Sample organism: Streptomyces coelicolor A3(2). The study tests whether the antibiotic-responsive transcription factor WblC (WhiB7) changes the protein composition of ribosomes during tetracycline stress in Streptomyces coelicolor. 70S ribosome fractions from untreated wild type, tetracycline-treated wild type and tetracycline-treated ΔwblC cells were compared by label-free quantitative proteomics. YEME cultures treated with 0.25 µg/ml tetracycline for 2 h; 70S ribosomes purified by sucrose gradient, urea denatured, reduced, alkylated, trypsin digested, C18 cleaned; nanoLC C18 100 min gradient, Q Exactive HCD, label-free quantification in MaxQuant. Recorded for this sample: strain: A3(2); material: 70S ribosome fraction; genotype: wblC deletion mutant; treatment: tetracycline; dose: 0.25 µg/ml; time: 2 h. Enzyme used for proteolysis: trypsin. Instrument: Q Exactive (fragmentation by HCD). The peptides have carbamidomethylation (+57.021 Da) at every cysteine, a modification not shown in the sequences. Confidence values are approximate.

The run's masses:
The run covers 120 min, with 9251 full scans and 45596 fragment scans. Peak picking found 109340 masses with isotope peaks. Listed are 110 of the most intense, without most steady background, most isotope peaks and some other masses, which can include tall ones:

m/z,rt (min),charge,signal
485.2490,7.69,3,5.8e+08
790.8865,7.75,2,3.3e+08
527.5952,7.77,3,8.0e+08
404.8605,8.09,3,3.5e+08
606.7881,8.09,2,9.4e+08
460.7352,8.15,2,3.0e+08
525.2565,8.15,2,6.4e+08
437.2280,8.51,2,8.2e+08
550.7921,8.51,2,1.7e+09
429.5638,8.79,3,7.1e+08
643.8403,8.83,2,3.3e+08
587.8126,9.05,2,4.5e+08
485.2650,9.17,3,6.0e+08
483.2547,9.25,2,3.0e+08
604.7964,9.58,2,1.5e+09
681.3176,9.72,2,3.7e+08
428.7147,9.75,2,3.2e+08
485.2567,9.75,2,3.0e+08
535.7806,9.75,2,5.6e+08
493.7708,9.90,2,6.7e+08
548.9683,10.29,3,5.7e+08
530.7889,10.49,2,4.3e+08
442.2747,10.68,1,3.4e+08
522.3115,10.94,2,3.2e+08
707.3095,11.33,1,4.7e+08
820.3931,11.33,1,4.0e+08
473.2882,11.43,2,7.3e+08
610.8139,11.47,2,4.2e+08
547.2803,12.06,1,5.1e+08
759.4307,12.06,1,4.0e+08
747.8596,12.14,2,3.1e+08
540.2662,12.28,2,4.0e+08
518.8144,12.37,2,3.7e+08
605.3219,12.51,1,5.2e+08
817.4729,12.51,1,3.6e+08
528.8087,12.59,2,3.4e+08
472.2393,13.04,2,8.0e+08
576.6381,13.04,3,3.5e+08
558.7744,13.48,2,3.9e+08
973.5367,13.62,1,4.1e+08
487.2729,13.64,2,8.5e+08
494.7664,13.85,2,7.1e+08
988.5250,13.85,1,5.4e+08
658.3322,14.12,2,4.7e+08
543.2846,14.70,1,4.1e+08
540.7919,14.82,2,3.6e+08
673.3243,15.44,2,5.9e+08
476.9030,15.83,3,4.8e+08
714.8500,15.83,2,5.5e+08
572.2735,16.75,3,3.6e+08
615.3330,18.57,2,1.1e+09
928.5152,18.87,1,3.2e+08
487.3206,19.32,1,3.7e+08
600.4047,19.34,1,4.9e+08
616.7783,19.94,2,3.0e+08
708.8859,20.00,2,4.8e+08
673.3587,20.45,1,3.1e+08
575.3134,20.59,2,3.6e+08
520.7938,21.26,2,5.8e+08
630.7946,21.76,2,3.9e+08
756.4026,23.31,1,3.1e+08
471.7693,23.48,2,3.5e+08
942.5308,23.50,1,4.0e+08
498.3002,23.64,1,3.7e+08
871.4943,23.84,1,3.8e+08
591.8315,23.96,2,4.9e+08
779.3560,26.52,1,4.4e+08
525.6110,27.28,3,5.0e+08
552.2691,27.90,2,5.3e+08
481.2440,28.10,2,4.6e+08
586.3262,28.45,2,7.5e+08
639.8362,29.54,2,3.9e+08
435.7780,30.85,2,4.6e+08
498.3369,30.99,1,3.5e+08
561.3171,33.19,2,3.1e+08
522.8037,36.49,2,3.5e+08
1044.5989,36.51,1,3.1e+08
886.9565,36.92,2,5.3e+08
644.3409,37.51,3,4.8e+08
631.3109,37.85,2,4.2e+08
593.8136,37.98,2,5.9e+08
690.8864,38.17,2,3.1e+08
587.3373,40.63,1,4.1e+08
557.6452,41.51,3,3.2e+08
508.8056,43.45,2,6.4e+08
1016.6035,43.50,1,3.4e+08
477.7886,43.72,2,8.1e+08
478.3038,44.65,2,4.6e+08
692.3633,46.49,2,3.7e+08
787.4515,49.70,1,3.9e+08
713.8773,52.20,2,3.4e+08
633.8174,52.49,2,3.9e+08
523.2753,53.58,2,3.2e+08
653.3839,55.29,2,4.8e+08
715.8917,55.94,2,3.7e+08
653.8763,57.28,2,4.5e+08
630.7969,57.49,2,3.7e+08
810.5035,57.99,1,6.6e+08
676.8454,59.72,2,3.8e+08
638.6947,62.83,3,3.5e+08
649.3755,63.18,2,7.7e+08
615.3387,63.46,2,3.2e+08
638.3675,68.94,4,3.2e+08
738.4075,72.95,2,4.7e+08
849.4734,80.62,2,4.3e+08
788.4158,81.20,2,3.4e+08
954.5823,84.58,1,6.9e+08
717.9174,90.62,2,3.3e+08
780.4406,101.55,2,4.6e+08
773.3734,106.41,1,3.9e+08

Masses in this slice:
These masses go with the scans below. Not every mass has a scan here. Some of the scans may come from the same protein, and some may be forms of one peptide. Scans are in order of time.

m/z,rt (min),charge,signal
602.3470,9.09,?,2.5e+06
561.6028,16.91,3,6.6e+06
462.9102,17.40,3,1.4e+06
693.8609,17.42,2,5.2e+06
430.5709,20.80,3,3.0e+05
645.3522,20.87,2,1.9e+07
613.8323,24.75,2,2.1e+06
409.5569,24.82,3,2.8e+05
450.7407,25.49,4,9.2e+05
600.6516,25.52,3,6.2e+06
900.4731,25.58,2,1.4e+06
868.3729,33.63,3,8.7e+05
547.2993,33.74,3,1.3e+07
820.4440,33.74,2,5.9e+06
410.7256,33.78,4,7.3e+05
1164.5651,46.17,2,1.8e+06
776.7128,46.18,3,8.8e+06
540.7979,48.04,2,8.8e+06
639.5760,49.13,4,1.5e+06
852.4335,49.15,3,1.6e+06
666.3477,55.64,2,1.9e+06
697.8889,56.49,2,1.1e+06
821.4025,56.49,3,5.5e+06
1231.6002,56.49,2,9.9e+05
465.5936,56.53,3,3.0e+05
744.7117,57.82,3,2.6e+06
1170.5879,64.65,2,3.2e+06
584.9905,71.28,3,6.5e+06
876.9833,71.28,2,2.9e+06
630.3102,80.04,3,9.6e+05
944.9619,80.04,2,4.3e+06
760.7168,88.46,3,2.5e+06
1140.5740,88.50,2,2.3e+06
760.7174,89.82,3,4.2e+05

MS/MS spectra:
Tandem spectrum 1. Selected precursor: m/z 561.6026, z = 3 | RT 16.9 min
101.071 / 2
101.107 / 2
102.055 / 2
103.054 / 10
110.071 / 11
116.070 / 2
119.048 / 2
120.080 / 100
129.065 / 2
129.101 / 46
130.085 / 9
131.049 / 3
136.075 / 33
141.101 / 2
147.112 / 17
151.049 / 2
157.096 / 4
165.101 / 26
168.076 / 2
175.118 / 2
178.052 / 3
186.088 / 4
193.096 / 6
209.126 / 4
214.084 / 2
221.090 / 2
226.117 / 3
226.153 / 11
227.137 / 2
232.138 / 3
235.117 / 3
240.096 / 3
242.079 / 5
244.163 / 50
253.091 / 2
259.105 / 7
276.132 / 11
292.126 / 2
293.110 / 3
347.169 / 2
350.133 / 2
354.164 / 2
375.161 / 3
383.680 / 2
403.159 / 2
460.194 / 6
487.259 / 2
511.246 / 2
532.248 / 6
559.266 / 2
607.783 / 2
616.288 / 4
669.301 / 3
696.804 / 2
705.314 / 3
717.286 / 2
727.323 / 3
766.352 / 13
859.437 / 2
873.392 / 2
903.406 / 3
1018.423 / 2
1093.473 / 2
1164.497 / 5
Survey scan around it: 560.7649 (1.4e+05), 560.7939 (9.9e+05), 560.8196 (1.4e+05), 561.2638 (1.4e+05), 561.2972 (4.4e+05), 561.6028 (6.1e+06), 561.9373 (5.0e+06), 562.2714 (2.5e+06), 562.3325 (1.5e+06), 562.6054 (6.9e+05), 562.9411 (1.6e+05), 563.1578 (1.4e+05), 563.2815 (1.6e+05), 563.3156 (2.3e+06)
Rank 1: FQAGYEQGVKDTDPK
ID confidence: likely
From: Lipoprotein (SCO4885, Q9AK41), if the peptide is right
Interpreted peaks:
m/z 101.07: Imm-Q
m/z 101.11: Imm-K
m/z 102.06: Imm-E
m/z 120.08: Imm-F
m/z 129.07: int AG
m/z 129.10: y1-18
m/z 130.09: y1-17
m/z 136.08: Imm-Y
m/z 147.11: y1
m/z 157.10: int GV
m/z 193.10: int GY-28
m/z 221.09: int GY
m/z 226.15: y2-18
m/z 227.14: y2-17
m/z 244.16: y2
m/z 259.11: b2-17
m/z 276.13: b2
m/z 292.13: int AGY
m/z 293.11: int YE
m/z 347.17: b3
m/z 350.13: int GYE
m/z 859.44: y8

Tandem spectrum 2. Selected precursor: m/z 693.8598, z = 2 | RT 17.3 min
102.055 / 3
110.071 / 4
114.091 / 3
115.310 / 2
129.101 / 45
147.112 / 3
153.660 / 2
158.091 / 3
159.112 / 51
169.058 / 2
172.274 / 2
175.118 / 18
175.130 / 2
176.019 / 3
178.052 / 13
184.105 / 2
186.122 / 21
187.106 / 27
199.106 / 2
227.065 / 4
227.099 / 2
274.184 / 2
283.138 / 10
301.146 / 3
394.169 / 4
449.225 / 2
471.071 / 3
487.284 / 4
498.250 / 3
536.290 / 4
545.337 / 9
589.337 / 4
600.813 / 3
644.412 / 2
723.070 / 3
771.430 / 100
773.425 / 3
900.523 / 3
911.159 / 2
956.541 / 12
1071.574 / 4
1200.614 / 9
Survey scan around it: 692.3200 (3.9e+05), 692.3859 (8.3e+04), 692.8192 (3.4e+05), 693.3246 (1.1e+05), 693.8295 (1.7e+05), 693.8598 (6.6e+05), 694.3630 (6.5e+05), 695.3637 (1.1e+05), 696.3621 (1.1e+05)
Rank 1: SVEDGKPETGIVR
ID confidence: confident
From: Lipoprotein (SCO4885, Q9AK41)
Interpreted peaks:
m/z 102.06: Imm-E
m/z 158.09: y1-17
m/z 159.11: a2
m/z 175.12: y1
m/z 186.12: int GK
m/z 187.11: b2
m/z 199.11: int PE-28
m/z 227.10: int PE
m/z 274.18: y2
m/z 301.15: int DGK
m/z 498.25: int PETGI
m/z 536.29: y10(2+)
m/z 545.34: y5
m/z 600.81: y11(2+)
m/z 771.43: y7
m/z 956.54: y9
m/z 1071.57: y10
m/z 1200.61: y11

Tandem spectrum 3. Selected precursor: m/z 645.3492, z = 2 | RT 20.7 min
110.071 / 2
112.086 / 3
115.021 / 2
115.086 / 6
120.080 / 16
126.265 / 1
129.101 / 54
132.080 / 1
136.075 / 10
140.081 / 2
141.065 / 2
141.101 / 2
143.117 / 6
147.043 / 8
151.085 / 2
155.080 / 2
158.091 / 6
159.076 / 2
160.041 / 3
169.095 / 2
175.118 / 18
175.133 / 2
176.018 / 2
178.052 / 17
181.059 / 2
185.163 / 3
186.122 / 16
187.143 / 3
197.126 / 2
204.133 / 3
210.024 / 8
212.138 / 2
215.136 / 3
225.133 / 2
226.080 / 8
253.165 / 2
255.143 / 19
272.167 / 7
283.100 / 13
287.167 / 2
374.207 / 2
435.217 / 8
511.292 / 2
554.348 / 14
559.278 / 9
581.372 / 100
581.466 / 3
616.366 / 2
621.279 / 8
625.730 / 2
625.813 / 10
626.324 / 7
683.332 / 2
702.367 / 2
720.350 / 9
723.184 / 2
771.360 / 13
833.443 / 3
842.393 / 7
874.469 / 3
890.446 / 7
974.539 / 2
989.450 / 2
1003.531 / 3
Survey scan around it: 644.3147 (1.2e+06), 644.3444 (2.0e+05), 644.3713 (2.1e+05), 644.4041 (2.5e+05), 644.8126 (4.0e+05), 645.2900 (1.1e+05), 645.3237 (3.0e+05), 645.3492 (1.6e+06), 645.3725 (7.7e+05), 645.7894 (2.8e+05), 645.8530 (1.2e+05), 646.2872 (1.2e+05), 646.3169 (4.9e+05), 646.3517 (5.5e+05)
Rank 1: GKTLGIVGESGSGK
ID confidence: probable
From: BldKD, putative ABC transporter intracellular ATPase subunit (bldKD, Q93IU0)
Interpreted peaks:
m/z 129.10: y1-18
m/z 169.10: b2-17
m/z 186.12: b2
m/z 204.13: y2
m/z 287.17: b3
m/z 435.22: y5
m/z 621.28: y7
m/z 720.35: y8
m/z 890.45: y10
m/z 1003.53: y11

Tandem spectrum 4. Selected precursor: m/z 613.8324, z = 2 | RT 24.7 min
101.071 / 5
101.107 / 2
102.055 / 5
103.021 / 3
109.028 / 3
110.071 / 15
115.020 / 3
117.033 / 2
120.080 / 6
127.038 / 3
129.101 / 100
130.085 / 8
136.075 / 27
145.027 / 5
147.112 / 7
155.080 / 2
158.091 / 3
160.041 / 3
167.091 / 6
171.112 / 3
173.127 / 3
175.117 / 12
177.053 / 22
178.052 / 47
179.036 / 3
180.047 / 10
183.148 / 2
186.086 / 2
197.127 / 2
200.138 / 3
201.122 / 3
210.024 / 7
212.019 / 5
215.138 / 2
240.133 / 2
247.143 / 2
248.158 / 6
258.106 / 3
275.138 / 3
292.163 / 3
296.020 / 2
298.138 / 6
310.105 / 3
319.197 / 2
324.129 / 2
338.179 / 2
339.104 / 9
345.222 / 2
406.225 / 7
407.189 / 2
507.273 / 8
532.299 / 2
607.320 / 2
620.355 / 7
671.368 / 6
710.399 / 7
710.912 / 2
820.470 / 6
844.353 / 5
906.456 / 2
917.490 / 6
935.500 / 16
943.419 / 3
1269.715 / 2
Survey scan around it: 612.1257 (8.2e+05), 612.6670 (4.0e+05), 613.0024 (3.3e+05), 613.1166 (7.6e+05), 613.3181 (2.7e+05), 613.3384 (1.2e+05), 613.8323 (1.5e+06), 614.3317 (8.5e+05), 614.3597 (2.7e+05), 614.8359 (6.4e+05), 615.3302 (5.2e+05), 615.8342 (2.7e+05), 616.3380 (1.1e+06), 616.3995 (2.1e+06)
Rank 1: YKDSILTSATK
ID confidence: confident
From: Lipoprotein (SCO4885, Q9AK41)
Interpreted peaks:
m/z 101.11: Imm-K
m/z 129.10: y1-18
m/z 130.09: y1-17
m/z 136.08: Imm-Y
m/z 147.11: y1
m/z 248.16: y2
m/z 275.14: b2-17
m/z 292.16: b2
m/z 319.20: y3
m/z 406.23: y4
m/z 407.19: b3
m/z 507.27: y5
m/z 532.30: y10(2+)
m/z 620.36: y6
m/z 820.47: y8
m/z 917.49: y9-18
m/z 935.50: y9

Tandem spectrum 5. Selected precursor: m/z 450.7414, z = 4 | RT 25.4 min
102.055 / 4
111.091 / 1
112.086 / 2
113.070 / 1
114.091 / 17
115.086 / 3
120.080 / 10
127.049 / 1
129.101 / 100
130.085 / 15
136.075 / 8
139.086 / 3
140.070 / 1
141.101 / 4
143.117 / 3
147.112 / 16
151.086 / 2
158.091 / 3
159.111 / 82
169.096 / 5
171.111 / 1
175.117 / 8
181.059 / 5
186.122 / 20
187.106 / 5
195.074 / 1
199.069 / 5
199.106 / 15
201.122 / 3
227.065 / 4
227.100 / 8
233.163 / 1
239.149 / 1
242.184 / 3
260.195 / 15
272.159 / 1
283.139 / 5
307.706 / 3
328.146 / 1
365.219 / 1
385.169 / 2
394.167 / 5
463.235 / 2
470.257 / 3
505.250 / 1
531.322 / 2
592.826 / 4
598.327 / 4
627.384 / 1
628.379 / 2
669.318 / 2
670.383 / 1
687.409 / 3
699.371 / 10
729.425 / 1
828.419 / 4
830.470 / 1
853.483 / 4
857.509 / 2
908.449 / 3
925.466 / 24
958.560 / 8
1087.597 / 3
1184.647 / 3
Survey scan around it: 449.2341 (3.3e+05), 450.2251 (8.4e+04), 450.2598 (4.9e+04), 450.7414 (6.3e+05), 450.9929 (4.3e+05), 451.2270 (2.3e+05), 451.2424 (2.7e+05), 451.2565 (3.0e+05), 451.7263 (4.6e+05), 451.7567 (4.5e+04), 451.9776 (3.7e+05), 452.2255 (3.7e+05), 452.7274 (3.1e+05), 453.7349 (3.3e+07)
Compared with scan 2, this peptide measures about 413.23 Da heavier. The peaks in common include that scan's b2. Shifted by that mass: scan 2's y2 to 687.41 (y6 here), y5 to 958.56 (y9 here), y7 to 1184.65 (y11 here).
Rank 1: SVEDGKPETGIVRGDLK
ID confidence: confident
From: Lipoprotein (SCO4885, Q9AK41)
Interpreted peaks:
m/z 102.06: Imm-E
m/z 112.09: Imm-R-17
m/z 129.10: y1-18
m/z 130.09: y1-17
m/z 147.11: y1
m/z 159.11: a2
m/z 169.10: b2-18
m/z 187.11: b2
m/z 242.18: y2-18
m/z 260.20: y2
m/z 272.16: int TGI
m/z 328.15: int PET
m/z 385.17: int PETG
m/z 592.83: y11(2+)
m/z 670.38: y6-17
m/z 687.41: y6
m/z 857.51: y8
m/z 958.56: y9
m/z 1087.60: y10
m/z 1184.65: y11

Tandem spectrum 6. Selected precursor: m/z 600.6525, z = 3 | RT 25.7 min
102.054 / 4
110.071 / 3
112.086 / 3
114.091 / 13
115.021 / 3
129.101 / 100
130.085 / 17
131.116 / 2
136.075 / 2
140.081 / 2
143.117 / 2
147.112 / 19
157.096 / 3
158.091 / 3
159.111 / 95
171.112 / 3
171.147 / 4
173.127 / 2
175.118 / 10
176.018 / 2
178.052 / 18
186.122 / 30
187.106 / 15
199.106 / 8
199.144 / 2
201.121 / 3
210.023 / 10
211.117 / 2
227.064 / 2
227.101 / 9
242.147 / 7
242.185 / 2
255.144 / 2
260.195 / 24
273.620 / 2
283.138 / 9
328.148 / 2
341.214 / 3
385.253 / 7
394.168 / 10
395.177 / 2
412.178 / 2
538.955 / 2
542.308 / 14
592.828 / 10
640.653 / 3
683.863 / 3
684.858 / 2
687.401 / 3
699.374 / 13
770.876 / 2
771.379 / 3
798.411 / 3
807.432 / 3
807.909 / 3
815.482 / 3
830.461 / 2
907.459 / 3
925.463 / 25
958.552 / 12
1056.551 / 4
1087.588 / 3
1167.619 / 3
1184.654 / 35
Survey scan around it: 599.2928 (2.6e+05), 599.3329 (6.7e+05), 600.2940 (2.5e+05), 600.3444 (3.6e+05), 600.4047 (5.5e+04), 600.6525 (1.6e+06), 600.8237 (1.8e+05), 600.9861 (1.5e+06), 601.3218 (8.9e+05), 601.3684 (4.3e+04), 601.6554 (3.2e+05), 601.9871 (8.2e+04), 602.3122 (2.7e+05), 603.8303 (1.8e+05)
Same neutral mass as scan 5, in a different charge state and at about the same time. Recurring here: scan 5's b2, y1, y2, y6, y9, y10, y11 and y11(2+).
Rank 1: SVEDGKPETGIVRGDLK
ID confidence: probable
From: Lipoprotein (SCO4885, Q9AK41)
Interpreted peaks:
m/z 102.05: Imm-E
m/z 112.09: Imm-R-17
m/z 129.10: y1-18
m/z 130.09: y1-17
m/z 147.11: y1
m/z 159.11: a2
m/z 187.11: b2
m/z 242.19: y2-18
m/z 260.20: y2
m/z 328.15: int PET
m/z 592.83: y11(2+)
m/z 684.86: b13(2+)
m/z 687.40: y6
m/z 770.88: b15(2+)
m/z 771.38: b15(2+) isotope
m/z 798.41: y15-18(2+)
m/z 807.43: y15(2+)
m/z 958.55: y9
m/z 1087.59: y10
m/z 1167.62: y11-17
m/z 1184.65: y11

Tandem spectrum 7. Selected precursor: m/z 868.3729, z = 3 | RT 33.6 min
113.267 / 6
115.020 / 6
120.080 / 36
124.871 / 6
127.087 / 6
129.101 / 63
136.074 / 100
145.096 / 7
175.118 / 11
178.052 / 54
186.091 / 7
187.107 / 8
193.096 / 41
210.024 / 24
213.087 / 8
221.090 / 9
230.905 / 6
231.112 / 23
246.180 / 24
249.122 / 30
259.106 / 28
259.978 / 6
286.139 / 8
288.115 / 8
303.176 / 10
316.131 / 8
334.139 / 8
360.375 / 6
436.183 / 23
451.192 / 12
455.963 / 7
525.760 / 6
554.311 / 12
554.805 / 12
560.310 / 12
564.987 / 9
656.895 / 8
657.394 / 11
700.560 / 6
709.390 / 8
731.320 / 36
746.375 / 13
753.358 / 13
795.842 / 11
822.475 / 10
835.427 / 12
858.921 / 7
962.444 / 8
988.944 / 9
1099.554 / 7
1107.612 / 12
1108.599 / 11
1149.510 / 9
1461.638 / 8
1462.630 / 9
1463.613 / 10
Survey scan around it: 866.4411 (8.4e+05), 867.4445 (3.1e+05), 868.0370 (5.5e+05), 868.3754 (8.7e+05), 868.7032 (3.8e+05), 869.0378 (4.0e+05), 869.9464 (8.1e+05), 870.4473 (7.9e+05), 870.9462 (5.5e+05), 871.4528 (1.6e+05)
Rank 1: EFGYETADVEPTDGETDADKEQR selected as M+1
ID confidence: probable
From: Lipoprotein (SCO4885, Q9AK41)
Interpreted peaks:
m/z 120.08: Imm-F
m/z 136.07: Imm-Y
m/z 175.12: y1
m/z 249.12: a2
m/z 259.11: b2-18
m/z 286.14: int ADV
m/z 303.18: y2
m/z 316.13: b3-18
m/z 334.14: b3
m/z 560.31: y4
m/z 731.32: y13(2+)
m/z 746.38: y6
m/z 795.84: y14(2+)
m/z 962.44: y8
m/z 1461.64: y13
m/z 1462.63: y13 isotope

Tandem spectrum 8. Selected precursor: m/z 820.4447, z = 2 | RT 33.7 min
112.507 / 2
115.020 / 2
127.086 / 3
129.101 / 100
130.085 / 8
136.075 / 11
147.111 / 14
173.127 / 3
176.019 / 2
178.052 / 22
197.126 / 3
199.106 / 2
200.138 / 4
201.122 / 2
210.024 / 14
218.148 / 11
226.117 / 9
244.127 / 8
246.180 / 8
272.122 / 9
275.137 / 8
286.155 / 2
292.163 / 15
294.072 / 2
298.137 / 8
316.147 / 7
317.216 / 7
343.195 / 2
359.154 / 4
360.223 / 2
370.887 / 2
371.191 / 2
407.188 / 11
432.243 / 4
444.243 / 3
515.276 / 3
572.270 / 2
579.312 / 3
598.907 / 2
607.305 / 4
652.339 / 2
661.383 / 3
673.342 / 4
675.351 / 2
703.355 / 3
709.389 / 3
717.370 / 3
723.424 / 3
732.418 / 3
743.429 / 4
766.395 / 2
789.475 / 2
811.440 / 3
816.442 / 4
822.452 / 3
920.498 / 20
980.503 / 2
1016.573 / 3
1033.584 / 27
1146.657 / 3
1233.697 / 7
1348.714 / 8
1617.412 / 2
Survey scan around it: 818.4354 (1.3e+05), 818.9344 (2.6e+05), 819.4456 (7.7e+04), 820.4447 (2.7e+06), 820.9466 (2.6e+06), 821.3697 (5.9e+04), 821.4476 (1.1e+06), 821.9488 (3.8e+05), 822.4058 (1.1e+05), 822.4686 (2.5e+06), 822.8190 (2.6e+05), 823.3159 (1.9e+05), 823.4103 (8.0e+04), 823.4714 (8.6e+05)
Against scan 4, this peptide measures about 413.22 Da heavier. The peaks in common include that scan's b2, b3 and y1. Moved by the same mass: scan 4's y2 to 661.38 (y6 here), y3 to 732.42 (y7 here), y5 to 920.50 (y9 here), y6 to 1033.58 (y10 here), y8 to 1233.70 (y12 here).
Rank 1: YKDSILTSATKDVAK
ID confidence: confident
From: Lipoprotein (SCO4885, Q9AK41)
Interpreted peaks:
m/z 129.10: y1-18
m/z 130.09: y1-17
m/z 136.08: Imm-Y
m/z 147.11: y1
m/z 200.14: y2-18
m/z 201.12: y2-17
m/z 218.15: y2
m/z 275.14: b2-17
m/z 292.16: b2
m/z 298.14: int DSI-18
m/z 316.15: int DSI
m/z 317.22: y3
m/z 343.20: int KDV
m/z 407.19: b3
m/z 432.24: y4
m/z 444.24: int KDSI
m/z 579.31: a5
m/z 607.31: b5
m/z 661.38: y6
m/z 703.36: b6-17
m/z 732.42: y7
m/z 811.44: precursor-18(2+)
m/z 920.50: y9
m/z 1033.58: y10
m/z 1146.66: y11
m/z 1233.70: y12
m/z 1348.71: y13

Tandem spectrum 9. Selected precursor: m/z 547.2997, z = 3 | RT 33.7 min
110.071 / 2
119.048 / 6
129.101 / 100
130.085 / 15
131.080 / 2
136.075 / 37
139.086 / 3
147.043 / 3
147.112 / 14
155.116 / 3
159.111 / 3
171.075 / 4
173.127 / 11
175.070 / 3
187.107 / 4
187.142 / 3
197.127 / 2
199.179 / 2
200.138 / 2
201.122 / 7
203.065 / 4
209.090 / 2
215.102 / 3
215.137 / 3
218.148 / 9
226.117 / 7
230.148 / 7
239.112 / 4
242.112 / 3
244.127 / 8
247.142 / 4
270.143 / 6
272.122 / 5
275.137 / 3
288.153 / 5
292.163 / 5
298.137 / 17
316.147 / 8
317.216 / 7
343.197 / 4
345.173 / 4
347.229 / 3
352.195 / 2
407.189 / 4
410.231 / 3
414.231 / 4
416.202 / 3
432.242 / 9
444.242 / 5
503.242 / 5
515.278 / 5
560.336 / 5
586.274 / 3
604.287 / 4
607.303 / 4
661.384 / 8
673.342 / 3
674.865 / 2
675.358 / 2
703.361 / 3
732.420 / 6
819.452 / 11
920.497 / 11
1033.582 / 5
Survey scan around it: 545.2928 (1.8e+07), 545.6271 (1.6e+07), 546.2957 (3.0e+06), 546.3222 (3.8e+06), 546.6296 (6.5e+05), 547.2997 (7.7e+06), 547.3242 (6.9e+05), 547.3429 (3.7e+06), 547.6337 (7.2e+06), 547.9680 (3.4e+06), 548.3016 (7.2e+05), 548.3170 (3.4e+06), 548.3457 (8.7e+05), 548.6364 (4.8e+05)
The same neutral mass as scan 8, in a different charge state and at about the same time. The peaks in common include scan 8's y1, y2, y3, y4, y6, y7, y9 and y10.
Rank 1: YKDSILTSATKDVAK
ID confidence: confident
From: Lipoprotein (SCO4885, Q9AK41)
Interpreted peaks:
m/z 129.10: y1-18
m/z 130.09: y1-17
m/z 136.08: Imm-Y
m/z 147.11: y1
m/z 159.11: y3(2+)
m/z 200.14: y2-18
m/z 201.12: y2-17
m/z 218.15: y2
m/z 275.14: b2-17
m/z 292.16: b2
m/z 298.14: int DSI-18
m/z 316.15: int DSI
m/z 317.22: y3
m/z 343.20: int KDV
m/z 345.17: int TKD
m/z 407.19: b3
m/z 410.23: y8(2+)
m/z 414.23: y4-18
m/z 432.24: y4
m/z 444.24: int KDSI
m/z 560.34: y5
m/z 607.30: b5
m/z 661.38: y6
m/z 674.87: y13(2+)
m/z 703.36: b6-17
m/z 732.42: y7
m/z 819.45: y8
m/z 920.50: y9
m/z 1033.58: y10

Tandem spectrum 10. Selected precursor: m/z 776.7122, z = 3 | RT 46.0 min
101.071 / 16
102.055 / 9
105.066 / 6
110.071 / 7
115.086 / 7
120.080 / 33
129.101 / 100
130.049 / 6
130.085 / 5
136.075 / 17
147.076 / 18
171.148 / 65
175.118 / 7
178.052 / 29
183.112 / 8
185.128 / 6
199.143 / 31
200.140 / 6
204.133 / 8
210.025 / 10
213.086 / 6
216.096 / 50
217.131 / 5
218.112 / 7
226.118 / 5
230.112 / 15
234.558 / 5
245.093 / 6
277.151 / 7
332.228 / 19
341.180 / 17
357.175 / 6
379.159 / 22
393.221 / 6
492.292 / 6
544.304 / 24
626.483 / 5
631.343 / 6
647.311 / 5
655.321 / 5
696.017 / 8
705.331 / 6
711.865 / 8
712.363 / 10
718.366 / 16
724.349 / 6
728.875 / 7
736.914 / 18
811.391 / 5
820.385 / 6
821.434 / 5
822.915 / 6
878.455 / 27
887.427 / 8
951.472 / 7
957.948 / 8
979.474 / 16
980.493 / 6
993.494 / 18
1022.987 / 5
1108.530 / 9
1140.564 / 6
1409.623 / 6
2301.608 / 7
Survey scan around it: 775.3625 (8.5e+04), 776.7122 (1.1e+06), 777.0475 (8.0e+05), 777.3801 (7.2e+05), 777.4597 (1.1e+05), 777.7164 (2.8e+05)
Rank 1: VVSQYLTQTAEEGGFSSPDKGK
ID confidence: probable
From: Lipoprotein (SCO4885, Q9AK41)
Interpreted peaks:
m/z 101.07: Imm-Q
m/z 102.06: Imm-E
m/z 120.08: Imm-F
m/z 129.10: y1-18
m/z 130.09: y1-17
m/z 136.08: Imm-Y
m/z 171.15: a2
m/z 199.14: b2
m/z 204.13: y2
m/z 332.23: y3
m/z 341.18: int PDK
m/z 379.16: int SQY
m/z 544.30: y5
m/z 631.34: y6
m/z 705.33: y14(2+)
m/z 718.37: y7
m/z 957.95: y18(2+)
m/z 979.47: y10
m/z 1108.53: y11
m/z 1409.62: y14

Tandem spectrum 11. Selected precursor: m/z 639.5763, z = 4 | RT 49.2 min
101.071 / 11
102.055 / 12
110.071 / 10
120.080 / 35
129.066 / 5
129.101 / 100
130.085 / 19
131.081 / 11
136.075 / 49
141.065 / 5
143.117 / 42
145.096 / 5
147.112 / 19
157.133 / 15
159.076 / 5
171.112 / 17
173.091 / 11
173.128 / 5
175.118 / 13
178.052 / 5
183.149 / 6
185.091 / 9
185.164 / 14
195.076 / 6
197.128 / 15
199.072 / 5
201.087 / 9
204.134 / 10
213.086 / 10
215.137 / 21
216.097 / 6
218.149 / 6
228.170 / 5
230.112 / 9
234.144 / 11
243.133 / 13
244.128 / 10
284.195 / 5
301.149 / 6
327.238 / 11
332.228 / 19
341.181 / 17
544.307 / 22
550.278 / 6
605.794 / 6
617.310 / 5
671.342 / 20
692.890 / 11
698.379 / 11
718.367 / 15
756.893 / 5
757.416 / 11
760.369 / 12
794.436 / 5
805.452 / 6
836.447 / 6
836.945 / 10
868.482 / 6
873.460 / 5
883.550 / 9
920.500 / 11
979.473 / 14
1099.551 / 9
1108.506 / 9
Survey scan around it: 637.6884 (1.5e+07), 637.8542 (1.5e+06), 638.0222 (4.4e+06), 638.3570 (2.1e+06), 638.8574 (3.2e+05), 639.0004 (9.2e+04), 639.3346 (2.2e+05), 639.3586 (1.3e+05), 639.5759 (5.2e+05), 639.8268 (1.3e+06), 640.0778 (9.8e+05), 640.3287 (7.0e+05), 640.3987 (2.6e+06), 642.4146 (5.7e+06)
Against scan 10, the neutral mass is about 227.16 Da heavier. The peaks in common include scan 10's y2, y3, y5, y7 and y10.
Rank 1: VKVVSQYLTQTAEEGGFSSPDKGK
ID confidence: probable
From: Lipoprotein (SCO4885, Q9AK41)
Interpreted peaks:
m/z 101.07: Imm-Q
m/z 102.06: Imm-E
m/z 120.08: Imm-F
m/z 129.10: y1-18
m/z 130.09: y1-17
m/z 136.08: Imm-Y
m/z 147.11: y1
m/z 204.13: y2
m/z 228.17: b2
m/z 301.15: int QTA
m/z 327.24: b3
m/z 332.23: y3
m/z 341.18: int PDK
m/z 544.31: y5
m/z 718.37: y7
m/z 979.47: y10

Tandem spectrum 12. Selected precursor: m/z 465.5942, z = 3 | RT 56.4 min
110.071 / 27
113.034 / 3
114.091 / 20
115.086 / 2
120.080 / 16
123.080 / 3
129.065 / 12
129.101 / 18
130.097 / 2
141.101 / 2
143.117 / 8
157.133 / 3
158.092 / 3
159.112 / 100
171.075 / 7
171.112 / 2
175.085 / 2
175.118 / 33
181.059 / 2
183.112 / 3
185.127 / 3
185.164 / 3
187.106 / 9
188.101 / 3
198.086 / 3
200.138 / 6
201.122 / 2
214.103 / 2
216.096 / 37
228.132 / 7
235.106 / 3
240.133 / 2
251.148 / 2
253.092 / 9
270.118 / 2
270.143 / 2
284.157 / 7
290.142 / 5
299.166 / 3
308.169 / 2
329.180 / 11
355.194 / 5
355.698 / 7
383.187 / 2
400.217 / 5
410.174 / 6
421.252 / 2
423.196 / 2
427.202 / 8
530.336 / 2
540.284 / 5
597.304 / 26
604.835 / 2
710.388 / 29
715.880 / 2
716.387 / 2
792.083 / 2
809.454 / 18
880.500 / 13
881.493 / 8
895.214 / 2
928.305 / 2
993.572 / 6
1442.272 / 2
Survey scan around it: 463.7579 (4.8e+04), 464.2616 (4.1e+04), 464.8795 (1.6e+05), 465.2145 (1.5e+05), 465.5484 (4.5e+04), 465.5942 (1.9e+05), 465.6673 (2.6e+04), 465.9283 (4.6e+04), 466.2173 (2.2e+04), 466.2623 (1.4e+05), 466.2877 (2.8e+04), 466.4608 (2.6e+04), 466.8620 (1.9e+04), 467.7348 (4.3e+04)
Rank 1: SVTNLAVLGLHDR
ID confidence: confident
From: BldKD, putative ABC transporter intracellular ATPase subunit (bldKD, Q93IU0)
Interpreted peaks:
m/z 110.07: Imm-H
m/z 143.12: int AV-28
m/z 157.13: int LA-28
m/z 158.09: y1-17
m/z 159.11: a2
m/z 171.11: int AV
m/z 175.12: y1
m/z 183.11: int VT-18
m/z 185.13: int LA
m/z 187.11: b2
m/z 188.10: int TN-28
m/z 198.09: int TN-18
m/z 200.14: int NL-28
m/z 201.12: int VT
m/z 214.10: y3(2+)
m/z 216.10: int TN
m/z 228.13: int NL
m/z 251.15: int LH
m/z 253.09: int HD
m/z 270.14: b3-18
m/z 290.14: y2
m/z 299.17: int NLA
m/z 308.17: int GLH
m/z 329.18: int TNL
m/z 355.70: y6(2+)
m/z 400.22: int TNLA
m/z 410.17: y3-17
m/z 421.25: int LGLH
m/z 423.20: int GLHD
m/z 427.20: y3
m/z 540.28: y4
m/z 597.30: y5
m/z 604.84: y11(2+)
m/z 710.39: y6
m/z 809.45: y7
m/z 880.50: y8
m/z 993.57: y9

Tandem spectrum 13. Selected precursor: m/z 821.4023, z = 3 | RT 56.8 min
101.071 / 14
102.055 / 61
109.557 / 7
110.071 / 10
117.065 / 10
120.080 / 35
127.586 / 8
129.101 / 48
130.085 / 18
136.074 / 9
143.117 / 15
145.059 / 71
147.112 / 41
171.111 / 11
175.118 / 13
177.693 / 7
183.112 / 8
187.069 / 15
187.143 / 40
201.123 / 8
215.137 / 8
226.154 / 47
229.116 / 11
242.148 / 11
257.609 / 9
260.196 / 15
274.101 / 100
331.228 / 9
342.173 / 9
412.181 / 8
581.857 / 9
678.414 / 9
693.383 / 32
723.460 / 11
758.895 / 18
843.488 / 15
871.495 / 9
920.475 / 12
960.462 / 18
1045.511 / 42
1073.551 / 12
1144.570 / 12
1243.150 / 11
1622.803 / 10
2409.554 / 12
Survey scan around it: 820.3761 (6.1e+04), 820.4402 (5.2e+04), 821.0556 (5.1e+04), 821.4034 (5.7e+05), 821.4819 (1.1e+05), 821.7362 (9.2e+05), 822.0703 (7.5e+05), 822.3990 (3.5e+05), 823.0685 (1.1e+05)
Rank 1: SGEVGLSDSNPKFADDAELQAAIK
ID confidence: probable
From: Lipoprotein (SCO4885, Q9AK41)
Interpreted peaks:
m/z 101.07: Imm-Q
m/z 102.06: Imm-E
m/z 117.07: a2
m/z 120.08: Imm-F
m/z 129.10: y1-18
m/z 130.09: y1-17
m/z 143.12: int GL-28
m/z 145.06: b2
m/z 147.11: y1
m/z 171.11: int GL
m/z 183.11: int LS-18
m/z 187.07: int GE
m/z 201.12: int LS
m/z 226.15: int PK
m/z 229.12: int EV
m/z 242.15: int LQ
m/z 260.20: y2
m/z 274.10: b3
m/z 331.23: y3
m/z 412.18: b5-18
m/z 758.90: y14(2+)
m/z 843.49: y8
m/z 960.46: y18(2+)
m/z 1045.51: y20(2+)
m/z 1073.55: y10
m/z 1144.57: y11

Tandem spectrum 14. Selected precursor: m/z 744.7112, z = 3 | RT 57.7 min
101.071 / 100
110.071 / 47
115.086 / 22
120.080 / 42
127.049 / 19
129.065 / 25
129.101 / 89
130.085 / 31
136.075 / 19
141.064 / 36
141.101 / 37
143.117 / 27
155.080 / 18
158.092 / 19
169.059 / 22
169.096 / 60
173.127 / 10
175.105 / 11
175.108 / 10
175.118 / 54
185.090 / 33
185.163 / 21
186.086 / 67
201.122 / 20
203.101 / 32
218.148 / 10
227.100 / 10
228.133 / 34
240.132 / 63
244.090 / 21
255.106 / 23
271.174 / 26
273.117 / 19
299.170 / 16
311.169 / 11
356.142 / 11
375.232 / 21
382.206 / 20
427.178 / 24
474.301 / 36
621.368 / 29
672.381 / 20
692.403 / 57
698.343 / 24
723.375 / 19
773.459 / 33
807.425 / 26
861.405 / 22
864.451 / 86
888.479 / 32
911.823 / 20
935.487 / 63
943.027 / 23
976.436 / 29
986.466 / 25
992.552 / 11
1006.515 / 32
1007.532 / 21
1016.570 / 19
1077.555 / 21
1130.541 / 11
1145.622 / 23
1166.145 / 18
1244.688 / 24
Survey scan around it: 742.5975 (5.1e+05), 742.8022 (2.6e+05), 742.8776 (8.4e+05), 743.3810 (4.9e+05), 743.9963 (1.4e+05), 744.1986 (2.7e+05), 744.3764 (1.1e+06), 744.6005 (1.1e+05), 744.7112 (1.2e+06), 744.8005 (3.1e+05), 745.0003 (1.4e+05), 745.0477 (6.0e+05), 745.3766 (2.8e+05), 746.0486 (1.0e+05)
Rank 1: TTQTKPEEAPAAAAGDAFLSVR selected as M+1
ID confidence: confident
From: BldKD, putative ABC transporter intracellular ATPase subunit (bldKD, Q93IU0)
Interpreted peaks:
m/z 101.07: Imm-Q
m/z 120.08: Imm-F
m/z 158.09: y1-17
m/z 175.11: a2
m/z 175.12: y1
m/z 185.09: b2-18
m/z 203.10: b2
m/z 240.13: int APA
m/z 244.09: int AGD
m/z 311.17: int APAA
m/z 356.14: int PEE
m/z 382.21: int PAAAA
m/z 427.18: int PEEA
m/z 474.30: y4
m/z 621.37: y5
m/z 692.40: y6
m/z 723.38: y15(2+)
m/z 807.43: y7
m/z 864.45: y8
m/z 935.49: y9
m/z 986.47: b9
m/z 1006.52: y10
m/z 1077.56: y11

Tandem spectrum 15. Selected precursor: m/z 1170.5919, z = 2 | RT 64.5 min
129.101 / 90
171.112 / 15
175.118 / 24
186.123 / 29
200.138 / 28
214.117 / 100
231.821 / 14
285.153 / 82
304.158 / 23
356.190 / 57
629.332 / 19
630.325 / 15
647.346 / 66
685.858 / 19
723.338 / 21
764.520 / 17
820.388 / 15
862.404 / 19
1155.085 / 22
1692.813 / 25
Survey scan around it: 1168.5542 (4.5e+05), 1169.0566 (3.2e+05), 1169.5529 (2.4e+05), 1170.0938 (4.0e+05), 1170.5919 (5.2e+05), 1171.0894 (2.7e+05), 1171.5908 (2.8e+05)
Rank 1: NVAAKYPDTTFGIVDDATIEAK selected as M+1
ID confidence: possible
From: Lipoprotein (SCO4885, Q9AK41), if the peptide is right
Interpreted peaks:
m/z 129.10: y1-18
m/z 171.11: int VA
m/z 186.12: a2
m/z 200.14: y2-18
m/z 214.12: b2
m/z 285.15: b3
m/z 356.19: b4
m/z 629.33: b6-18
m/z 630.33: b6-17
m/z 647.35: b6
m/z 862.40: y8
m/z 1692.81: y16

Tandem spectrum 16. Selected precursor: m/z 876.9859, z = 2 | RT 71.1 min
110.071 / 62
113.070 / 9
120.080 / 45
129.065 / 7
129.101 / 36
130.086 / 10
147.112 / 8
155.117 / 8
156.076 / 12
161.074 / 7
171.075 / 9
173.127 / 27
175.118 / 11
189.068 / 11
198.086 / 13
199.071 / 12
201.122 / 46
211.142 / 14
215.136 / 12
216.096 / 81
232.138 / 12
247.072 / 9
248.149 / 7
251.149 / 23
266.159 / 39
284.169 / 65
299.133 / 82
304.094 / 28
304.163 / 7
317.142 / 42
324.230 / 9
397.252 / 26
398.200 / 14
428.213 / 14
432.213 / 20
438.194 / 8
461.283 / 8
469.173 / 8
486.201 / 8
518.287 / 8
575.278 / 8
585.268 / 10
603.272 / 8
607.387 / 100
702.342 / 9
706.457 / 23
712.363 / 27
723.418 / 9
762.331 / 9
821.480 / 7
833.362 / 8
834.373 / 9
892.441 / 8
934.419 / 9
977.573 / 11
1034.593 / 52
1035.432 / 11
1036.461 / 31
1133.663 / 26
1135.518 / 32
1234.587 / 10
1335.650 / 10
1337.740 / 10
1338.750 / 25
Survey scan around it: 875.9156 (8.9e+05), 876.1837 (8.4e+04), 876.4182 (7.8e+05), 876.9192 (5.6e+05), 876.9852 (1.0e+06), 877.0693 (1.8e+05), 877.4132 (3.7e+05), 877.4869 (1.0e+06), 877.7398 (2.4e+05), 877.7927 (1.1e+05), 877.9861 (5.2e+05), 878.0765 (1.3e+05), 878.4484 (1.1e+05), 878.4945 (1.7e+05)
Rank 1: TNTVGFVGGVDVPLIHK
ID confidence: probable
From: Lipoprotein (SCO4885, Q9AK41)
Interpreted peaks:
m/z 110.07: Imm-H
m/z 120.08: Imm-F
m/z 129.10: y1-18
m/z 130.09: y1-17
m/z 147.11: y1
m/z 173.13: int TV-28
m/z 198.09: b2-18
m/z 199.07: b2-17
m/z 201.12: int TV
m/z 211.14: int PL
m/z 216.10: b2
m/z 251.15: int IH
m/z 266.16: y2-18
m/z 284.17: y2
m/z 299.13: b3-18
m/z 304.16: int VGF
m/z 317.14: b3
m/z 397.25: y3
m/z 398.20: b4-18
m/z 461.28: int PLIH
m/z 603.27: b6-17
m/z 607.39: y5
m/z 702.34: b7-17
m/z 706.46: y6
m/z 821.48: y7
m/z 977.57: y9
m/z 1034.59: y10
m/z 1133.66: y11
m/z 1337.74: y13
Probable second peptide in the scan: GMDITVVTTATNDAEGR [z=2] - y1 175.12, b2 189.07, y2 232.14, b3 304.09, y4 432.21, y7 762.33, y8 833.36, y9 934.42

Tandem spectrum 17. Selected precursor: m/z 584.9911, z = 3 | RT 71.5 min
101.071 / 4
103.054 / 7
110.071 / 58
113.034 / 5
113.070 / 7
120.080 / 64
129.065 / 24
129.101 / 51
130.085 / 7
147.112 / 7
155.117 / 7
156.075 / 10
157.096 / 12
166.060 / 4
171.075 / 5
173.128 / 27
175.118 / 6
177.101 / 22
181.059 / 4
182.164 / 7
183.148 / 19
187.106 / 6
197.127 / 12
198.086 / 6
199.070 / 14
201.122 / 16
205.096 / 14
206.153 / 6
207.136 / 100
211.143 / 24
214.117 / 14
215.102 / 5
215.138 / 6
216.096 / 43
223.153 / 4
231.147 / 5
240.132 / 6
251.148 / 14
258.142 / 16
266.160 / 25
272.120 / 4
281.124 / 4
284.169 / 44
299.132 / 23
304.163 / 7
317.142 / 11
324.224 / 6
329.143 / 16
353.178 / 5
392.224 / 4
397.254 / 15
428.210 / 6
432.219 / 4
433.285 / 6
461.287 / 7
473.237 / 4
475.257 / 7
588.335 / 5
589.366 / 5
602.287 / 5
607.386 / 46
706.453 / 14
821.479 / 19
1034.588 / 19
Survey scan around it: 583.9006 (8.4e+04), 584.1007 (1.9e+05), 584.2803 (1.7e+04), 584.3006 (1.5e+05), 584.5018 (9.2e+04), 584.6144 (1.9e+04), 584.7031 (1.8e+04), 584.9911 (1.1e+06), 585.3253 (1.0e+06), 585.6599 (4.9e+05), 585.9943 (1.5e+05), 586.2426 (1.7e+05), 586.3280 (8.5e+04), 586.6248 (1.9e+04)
The same neutral mass as scan 16, at another charge and at about the same time. Recurring here: that scan's b3, y1, y2, y3, y5, y6, y7 and y10.
Rank 1: TNTVGFVGGVDVPLIHK
ID confidence: confident
From: Lipoprotein (SCO4885, Q9AK41)
Interpreted peaks:
m/z 110.07: Imm-H
m/z 120.08: Imm-F
m/z 129.10: y1-18
m/z 130.09: y1-17
m/z 147.11: y1
m/z 157.10: int VG
m/z 173.13: int TV-28
m/z 177.10: int GF-28
m/z 183.15: int PL-28
m/z 187.11: int VD-28
m/z 197.13: int VP
m/z 198.09: b2-18
m/z 199.07: b2-17
m/z 201.12: int TV
m/z 205.10: int GF
m/z 211.14: int PL
m/z 214.12: int VGG
m/z 215.10: int VD
m/z 216.10: b2
m/z 223.15: int IH-28
m/z 240.13: int TVG-18
m/z 251.15: int IH
m/z 258.14: int TVG
m/z 266.16: y2-18
m/z 272.12: int GVD
m/z 284.17: y2
m/z 299.13: b3-18
m/z 304.16: int VGF
m/z 317.14: b3
m/z 324.22: int PLI
m/z 329.14: int GGVD
m/z 397.25: y3
m/z 602.29: b6-18
m/z 607.39: y5
m/z 706.45: y6
m/z 821.48: y7
m/z 1034.59: y10

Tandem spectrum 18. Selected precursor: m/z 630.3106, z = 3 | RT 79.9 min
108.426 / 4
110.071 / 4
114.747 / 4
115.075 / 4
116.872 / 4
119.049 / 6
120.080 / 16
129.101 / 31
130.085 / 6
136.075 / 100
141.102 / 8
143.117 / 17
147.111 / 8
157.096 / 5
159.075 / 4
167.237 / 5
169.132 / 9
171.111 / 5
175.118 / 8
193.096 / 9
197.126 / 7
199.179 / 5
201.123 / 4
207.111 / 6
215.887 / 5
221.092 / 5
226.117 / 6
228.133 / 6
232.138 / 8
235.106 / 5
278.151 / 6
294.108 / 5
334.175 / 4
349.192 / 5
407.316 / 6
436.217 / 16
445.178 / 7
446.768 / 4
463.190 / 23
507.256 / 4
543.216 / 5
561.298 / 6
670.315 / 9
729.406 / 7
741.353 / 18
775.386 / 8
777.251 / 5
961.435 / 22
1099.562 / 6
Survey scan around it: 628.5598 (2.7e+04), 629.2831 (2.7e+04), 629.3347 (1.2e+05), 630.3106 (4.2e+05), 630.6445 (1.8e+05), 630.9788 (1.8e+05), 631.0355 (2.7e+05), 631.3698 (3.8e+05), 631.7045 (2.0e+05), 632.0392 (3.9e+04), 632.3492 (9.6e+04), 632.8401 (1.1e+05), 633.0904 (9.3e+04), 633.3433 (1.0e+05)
Rank 1: QGYNPVVGIGYAYASAMK
ID confidence: confident
From: Lipoprotein (SCO4885, Q9AK41)
Interpreted peaks:
m/z 129.10: y1-18
m/z 130.09: y1-17
m/z 136.08: Imm-Y
m/z 143.12: int GI-28
m/z 147.11: y1
m/z 157.10: int VG
m/z 159.08: int AS
m/z 169.13: int PV-28
m/z 171.11: int GI
m/z 193.10: int GY-28
m/z 197.13: int PV
m/z 207.11: int YA-28
m/z 221.09: int GY
m/z 228.13: int GIG
m/z 235.11: int YA
m/z 278.15: y2
m/z 334.18: int IGY
m/z 349.19: y3
m/z 436.22: y4
m/z 445.18: b4-18
m/z 463.19: b4
m/z 507.26: y5
m/z 543.22: b5-17
m/z 670.32: y6
m/z 741.35: y7
m/z 961.44: y9

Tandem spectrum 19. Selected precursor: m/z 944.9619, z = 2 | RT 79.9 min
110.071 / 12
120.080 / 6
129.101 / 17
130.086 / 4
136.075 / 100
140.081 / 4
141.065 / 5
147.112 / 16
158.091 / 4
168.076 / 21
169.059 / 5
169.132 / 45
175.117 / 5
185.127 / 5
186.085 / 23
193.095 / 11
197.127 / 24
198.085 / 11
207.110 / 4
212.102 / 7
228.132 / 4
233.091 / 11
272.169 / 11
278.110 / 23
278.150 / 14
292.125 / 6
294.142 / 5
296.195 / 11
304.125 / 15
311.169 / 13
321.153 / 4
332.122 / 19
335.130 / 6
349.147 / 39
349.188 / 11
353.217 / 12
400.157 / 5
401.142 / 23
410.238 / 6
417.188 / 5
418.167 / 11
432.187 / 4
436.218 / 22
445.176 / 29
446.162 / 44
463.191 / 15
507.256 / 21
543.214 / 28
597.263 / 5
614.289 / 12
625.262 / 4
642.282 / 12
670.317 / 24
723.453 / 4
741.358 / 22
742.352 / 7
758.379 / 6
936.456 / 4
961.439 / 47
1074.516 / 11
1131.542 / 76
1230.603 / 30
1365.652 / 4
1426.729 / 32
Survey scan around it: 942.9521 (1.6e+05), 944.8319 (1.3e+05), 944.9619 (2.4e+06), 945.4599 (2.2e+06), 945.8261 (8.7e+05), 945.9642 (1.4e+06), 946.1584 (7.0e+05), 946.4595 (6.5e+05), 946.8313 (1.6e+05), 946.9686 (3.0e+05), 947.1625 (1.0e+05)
Same neutral mass as scan 18, at another charge and at about the same time. The peaks in common include scan 18's y1, y2, y3, y4, y5, y6, y7 and y9.
Rank 1: QGYNPVVGIGYAYASAMK
ID confidence: confident
From: Lipoprotein (SCO4885, Q9AK41)
Interpreted peaks:
m/z 129.10: y1-18
m/z 130.09: y1-17
m/z 136.08: Imm-Y
m/z 147.11: y1
m/z 158.09: a2
m/z 168.08: b2-18
m/z 169.06: b2-17
m/z 169.13: int PV-28
m/z 186.09: b2
m/z 197.13: int PV
m/z 212.10: int NP
m/z 228.13: int GIG
m/z 278.11: int YN
m/z 278.15: y2
m/z 292.13: int GYA
m/z 296.20: int PVV
m/z 311.17: int NPV
m/z 321.15: a3
m/z 332.12: b3-17
m/z 335.13: int GYN
m/z 349.15: b3
m/z 349.19: y3
m/z 353.22: int PVVG
m/z 410.24: int NPVV
m/z 432.19: int GYNP
m/z 436.22: y4
m/z 445.18: b4-18
m/z 446.16: b4-17
m/z 463.19: b4
m/z 507.26: y5
m/z 543.21: b5-17
m/z 642.28: b6-17
m/z 670.32: y6
m/z 741.36: y7
m/z 758.38: b7
m/z 936.46: precursor-17(2+)
m/z 961.44: y9
m/z 1074.52: y10
m/z 1131.54: y11
m/z 1230.60: y12
m/z 1365.65: b13-17
m/z 1426.73: y14

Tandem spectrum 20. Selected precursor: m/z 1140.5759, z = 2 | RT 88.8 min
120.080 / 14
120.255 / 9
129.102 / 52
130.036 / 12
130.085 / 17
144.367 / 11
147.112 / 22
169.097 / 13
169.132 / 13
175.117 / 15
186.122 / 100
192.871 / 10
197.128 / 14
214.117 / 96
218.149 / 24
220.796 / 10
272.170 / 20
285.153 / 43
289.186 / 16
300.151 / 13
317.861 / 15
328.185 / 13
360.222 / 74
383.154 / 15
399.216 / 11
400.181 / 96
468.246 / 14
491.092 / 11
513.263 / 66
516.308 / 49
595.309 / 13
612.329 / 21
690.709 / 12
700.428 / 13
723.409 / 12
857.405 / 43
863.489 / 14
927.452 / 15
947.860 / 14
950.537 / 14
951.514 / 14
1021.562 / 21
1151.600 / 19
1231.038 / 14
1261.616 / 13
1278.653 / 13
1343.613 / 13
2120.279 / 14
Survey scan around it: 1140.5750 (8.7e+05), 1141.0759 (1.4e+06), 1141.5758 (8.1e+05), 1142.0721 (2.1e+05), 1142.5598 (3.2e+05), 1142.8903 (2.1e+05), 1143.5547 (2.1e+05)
Rank 1: NVADLVFNEQEASYLAGVAAAK
ID confidence: confident
From: Lipoprotein (SCO4885, Q9AK41)
Interpreted peaks:
m/z 120.08: Imm-F
m/z 129.10: y1-18
m/z 130.09: y1-17
m/z 147.11: y1
m/z 186.12: a2
m/z 214.12: b2
m/z 218.15: y2
m/z 285.15: b3
m/z 289.19: y3
m/z 300.15: int ADL
m/z 328.19: int DLV
m/z 360.22: y4
m/z 383.15: b4-17
m/z 400.18: b4
m/z 513.26: b5
m/z 516.31: y6
m/z 595.31: b6-17
m/z 612.33: b6
m/z 700.43: y8
m/z 863.49: y9
m/z 950.54: y10
m/z 1021.56: y11
m/z 1261.62: y13-17
m/z 1278.65: y13

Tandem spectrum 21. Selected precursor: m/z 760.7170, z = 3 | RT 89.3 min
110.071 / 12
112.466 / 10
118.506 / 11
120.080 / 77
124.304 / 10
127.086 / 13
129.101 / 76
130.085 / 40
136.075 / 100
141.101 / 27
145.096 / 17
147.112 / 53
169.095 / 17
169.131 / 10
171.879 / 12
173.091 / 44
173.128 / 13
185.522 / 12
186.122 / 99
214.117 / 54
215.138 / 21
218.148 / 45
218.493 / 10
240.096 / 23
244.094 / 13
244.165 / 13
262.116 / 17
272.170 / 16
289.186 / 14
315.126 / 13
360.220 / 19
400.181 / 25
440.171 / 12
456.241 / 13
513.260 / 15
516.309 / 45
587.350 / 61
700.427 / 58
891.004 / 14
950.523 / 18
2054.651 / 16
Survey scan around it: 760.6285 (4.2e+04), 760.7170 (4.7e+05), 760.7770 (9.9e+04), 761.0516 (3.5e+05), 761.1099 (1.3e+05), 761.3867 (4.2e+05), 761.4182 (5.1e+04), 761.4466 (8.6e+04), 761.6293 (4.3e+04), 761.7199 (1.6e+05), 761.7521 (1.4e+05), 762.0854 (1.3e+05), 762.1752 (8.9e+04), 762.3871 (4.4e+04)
Same neutral mass as scan 20, at another charge. Shared peaks include that scan's b5, y1, y2, y3, y4, y6, y8 and y10.
Rank 1: NVADLVFNEQEASYLAGVAAAK
ID confidence: confident
From: Lipoprotein (SCO4885, Q9AK41)
Interpreted peaks:
m/z 120.08: Imm-F
m/z 129.10: y1-18
m/z 130.09: y1-17
m/z 136.08: Imm-Y
m/z 145.10: y3(2+)
m/z 147.11: y1
m/z 186.12: a2
m/z 214.12: b2
m/z 218.15: y2
m/z 262.12: int FN
m/z 289.19: y3
m/z 360.22: y4
m/z 400.18: b4
m/z 513.26: b5
m/z 516.31: y6
m/z 587.35: y7
m/z 700.43: y8
m/z 950.52: y10

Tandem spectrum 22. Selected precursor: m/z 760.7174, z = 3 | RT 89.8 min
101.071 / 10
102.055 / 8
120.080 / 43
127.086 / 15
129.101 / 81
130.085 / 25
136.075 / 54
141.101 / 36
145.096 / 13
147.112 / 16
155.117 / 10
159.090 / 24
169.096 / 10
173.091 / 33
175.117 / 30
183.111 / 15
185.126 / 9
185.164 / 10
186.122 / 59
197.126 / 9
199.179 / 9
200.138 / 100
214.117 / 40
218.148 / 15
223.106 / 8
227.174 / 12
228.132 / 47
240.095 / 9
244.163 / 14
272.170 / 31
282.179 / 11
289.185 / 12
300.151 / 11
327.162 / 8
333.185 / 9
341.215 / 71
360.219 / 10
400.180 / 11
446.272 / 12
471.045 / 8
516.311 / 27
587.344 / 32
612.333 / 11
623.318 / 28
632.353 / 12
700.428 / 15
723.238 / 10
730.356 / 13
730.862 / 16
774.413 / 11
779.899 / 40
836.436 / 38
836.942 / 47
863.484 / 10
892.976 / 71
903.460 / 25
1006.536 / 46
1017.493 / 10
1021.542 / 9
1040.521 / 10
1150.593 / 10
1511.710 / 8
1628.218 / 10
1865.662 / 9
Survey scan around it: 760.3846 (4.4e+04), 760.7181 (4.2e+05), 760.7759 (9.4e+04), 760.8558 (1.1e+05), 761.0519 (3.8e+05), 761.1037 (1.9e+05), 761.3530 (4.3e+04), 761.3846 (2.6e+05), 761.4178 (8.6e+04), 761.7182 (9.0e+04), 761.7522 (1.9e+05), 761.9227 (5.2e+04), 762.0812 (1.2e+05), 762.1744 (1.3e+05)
The same precursor as scan 21. Shared peaks include that scan's y1, y2, y3, y3(2+), y4, y6, y7 and y8.
Rank 1: NVADLVFNEQEASYLAGVAAAK
ID confidence: confident
From: Lipoprotein (SCO4885, Q9AK41)
Interpreted peaks:
m/z 101.07: Imm-Q
m/z 102.06: Imm-E
m/z 120.08: Imm-F
m/z 129.10: y1-18
m/z 130.09: y1-17
m/z 136.08: Imm-Y
m/z 145.10: y3(2+)
m/z 147.11: y1
m/z 186.12: a2
m/z 200.14: y2-18
m/z 214.12: b2
m/z 218.15: y2
m/z 228.13: int AGV
m/z 289.19: y3
m/z 300.15: int ADL
m/z 341.22: int LAGV
m/z 360.22: y4
m/z 400.18: b4
m/z 516.31: y6
m/z 587.34: y7
m/z 612.33: b6
m/z 700.43: y8
m/z 1150.59: y12

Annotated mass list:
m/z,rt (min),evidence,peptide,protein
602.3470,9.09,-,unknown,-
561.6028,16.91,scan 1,FQAGYEQGVKDTDPK (uncertain),"Lipoprotein (Q9AK41), if the peptide is right"
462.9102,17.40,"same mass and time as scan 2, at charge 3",SVEDGKPETGIVR,Lipoprotein (Q9AK41)
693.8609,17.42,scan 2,SVEDGKPETGIVR,Lipoprotein (Q9AK41)
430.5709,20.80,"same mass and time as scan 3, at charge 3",GKTLGIVGESGSGK,bldKD
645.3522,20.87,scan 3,GKTLGIVGESGSGK,bldKD
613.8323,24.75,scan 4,YKDSILTSATK,Lipoprotein (Q9AK41)
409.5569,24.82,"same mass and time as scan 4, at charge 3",YKDSILTSATK,Lipoprotein (Q9AK41)
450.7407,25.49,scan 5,SVEDGKPETGIVRGDLK,Lipoprotein (Q9AK41)
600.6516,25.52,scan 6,SVEDGKPETGIVRGDLK,Lipoprotein (Q9AK41)
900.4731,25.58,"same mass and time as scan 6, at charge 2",SVEDGKPETGIVRGDLK,Lipoprotein (Q9AK41)
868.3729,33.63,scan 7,EFGYETADVEPTDGETDADKEQR selected as M+1,Lipoprotein (Q9AK41)
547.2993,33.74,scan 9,YKDSILTSATKDVAK,Lipoprotein (Q9AK41)
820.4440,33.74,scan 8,YKDSILTSATKDVAK,Lipoprotein (Q9AK41)
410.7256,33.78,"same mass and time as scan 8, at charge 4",YKDSILTSATKDVAK,Lipoprotein (Q9AK41)
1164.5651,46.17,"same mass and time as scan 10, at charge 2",VVSQYLTQTAEEGGFSSPDKGK,Lipoprotein (Q9AK41)
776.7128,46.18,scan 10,VVSQYLTQTAEEGGFSSPDKGK,Lipoprotein (Q9AK41)
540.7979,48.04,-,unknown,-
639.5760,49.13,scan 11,VKVVSQYLTQTAEEGGFSSPDKGK,Lipoprotein (Q9AK41)
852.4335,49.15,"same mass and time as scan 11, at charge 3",VKVVSQYLTQTAEEGGFSSPDKGK,Lipoprotein (Q9AK41)
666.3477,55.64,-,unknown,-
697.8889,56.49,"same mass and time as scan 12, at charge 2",SVTNLAVLGLHDR,bldKD
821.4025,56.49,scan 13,SGEVGLSDSNPKFADDAELQAAIK,Lipoprotein (Q9AK41)
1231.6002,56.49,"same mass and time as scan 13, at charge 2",SGEVGLSDSNPKFADDAELQAAIK,Lipoprotein (Q9AK41)
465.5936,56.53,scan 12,SVTNLAVLGLHDR,bldKD
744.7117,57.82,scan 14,TTQTKPEEAPAAAAGDAFLSVR selected as M+1,bldKD
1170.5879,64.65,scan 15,NVAAKYPDTTFGIVDDATIEAK selected as M+1 (uncertain),"Lipoprotein (Q9AK41), if the peptide is right"
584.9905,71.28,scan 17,TNTVGFVGGVDVPLIHK,Lipoprotein (Q9AK41)
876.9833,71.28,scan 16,TNTVGFVGGVDVPLIHK,Lipoprotein (Q9AK41)
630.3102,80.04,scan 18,QGYNPVVGIGYAYASAMK,Lipoprotein (Q9AK41)
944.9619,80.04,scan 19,QGYNPVVGIGYAYASAMK,Lipoprotein (Q9AK41)
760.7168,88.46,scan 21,NVADLVFNEQEASYLAGVAAAK,Lipoprotein (Q9AK41)
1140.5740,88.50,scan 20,NVADLVFNEQEASYLAGVAAAK,Lipoprotein (Q9AK41)
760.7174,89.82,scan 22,NVADLVFNEQEASYLAGVAAAK,Lipoprotein (Q9AK41)

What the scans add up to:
- Scans 2, 4, 5, 6, 7, 8, 9, 10, 11, 13, 16, 17, 18, 19, 20, 21 and 22: 11 peptides of Lipoprotein (SCO4885, Q9AK41). These scans cover residues 69-91, 98-115, 138-159, 163-179, 195-218, 270-284 and 292-332 of its 348 residues. Scans 1 and 15 may belong here too.
- Scans 3, 12 and 14: 3 peptides of BldKD, putative ABC transporter intracellular ATPase subunit (bldKD, Q93IU0). These scans cover residues 2-23 and 49-75 of its 353 residues.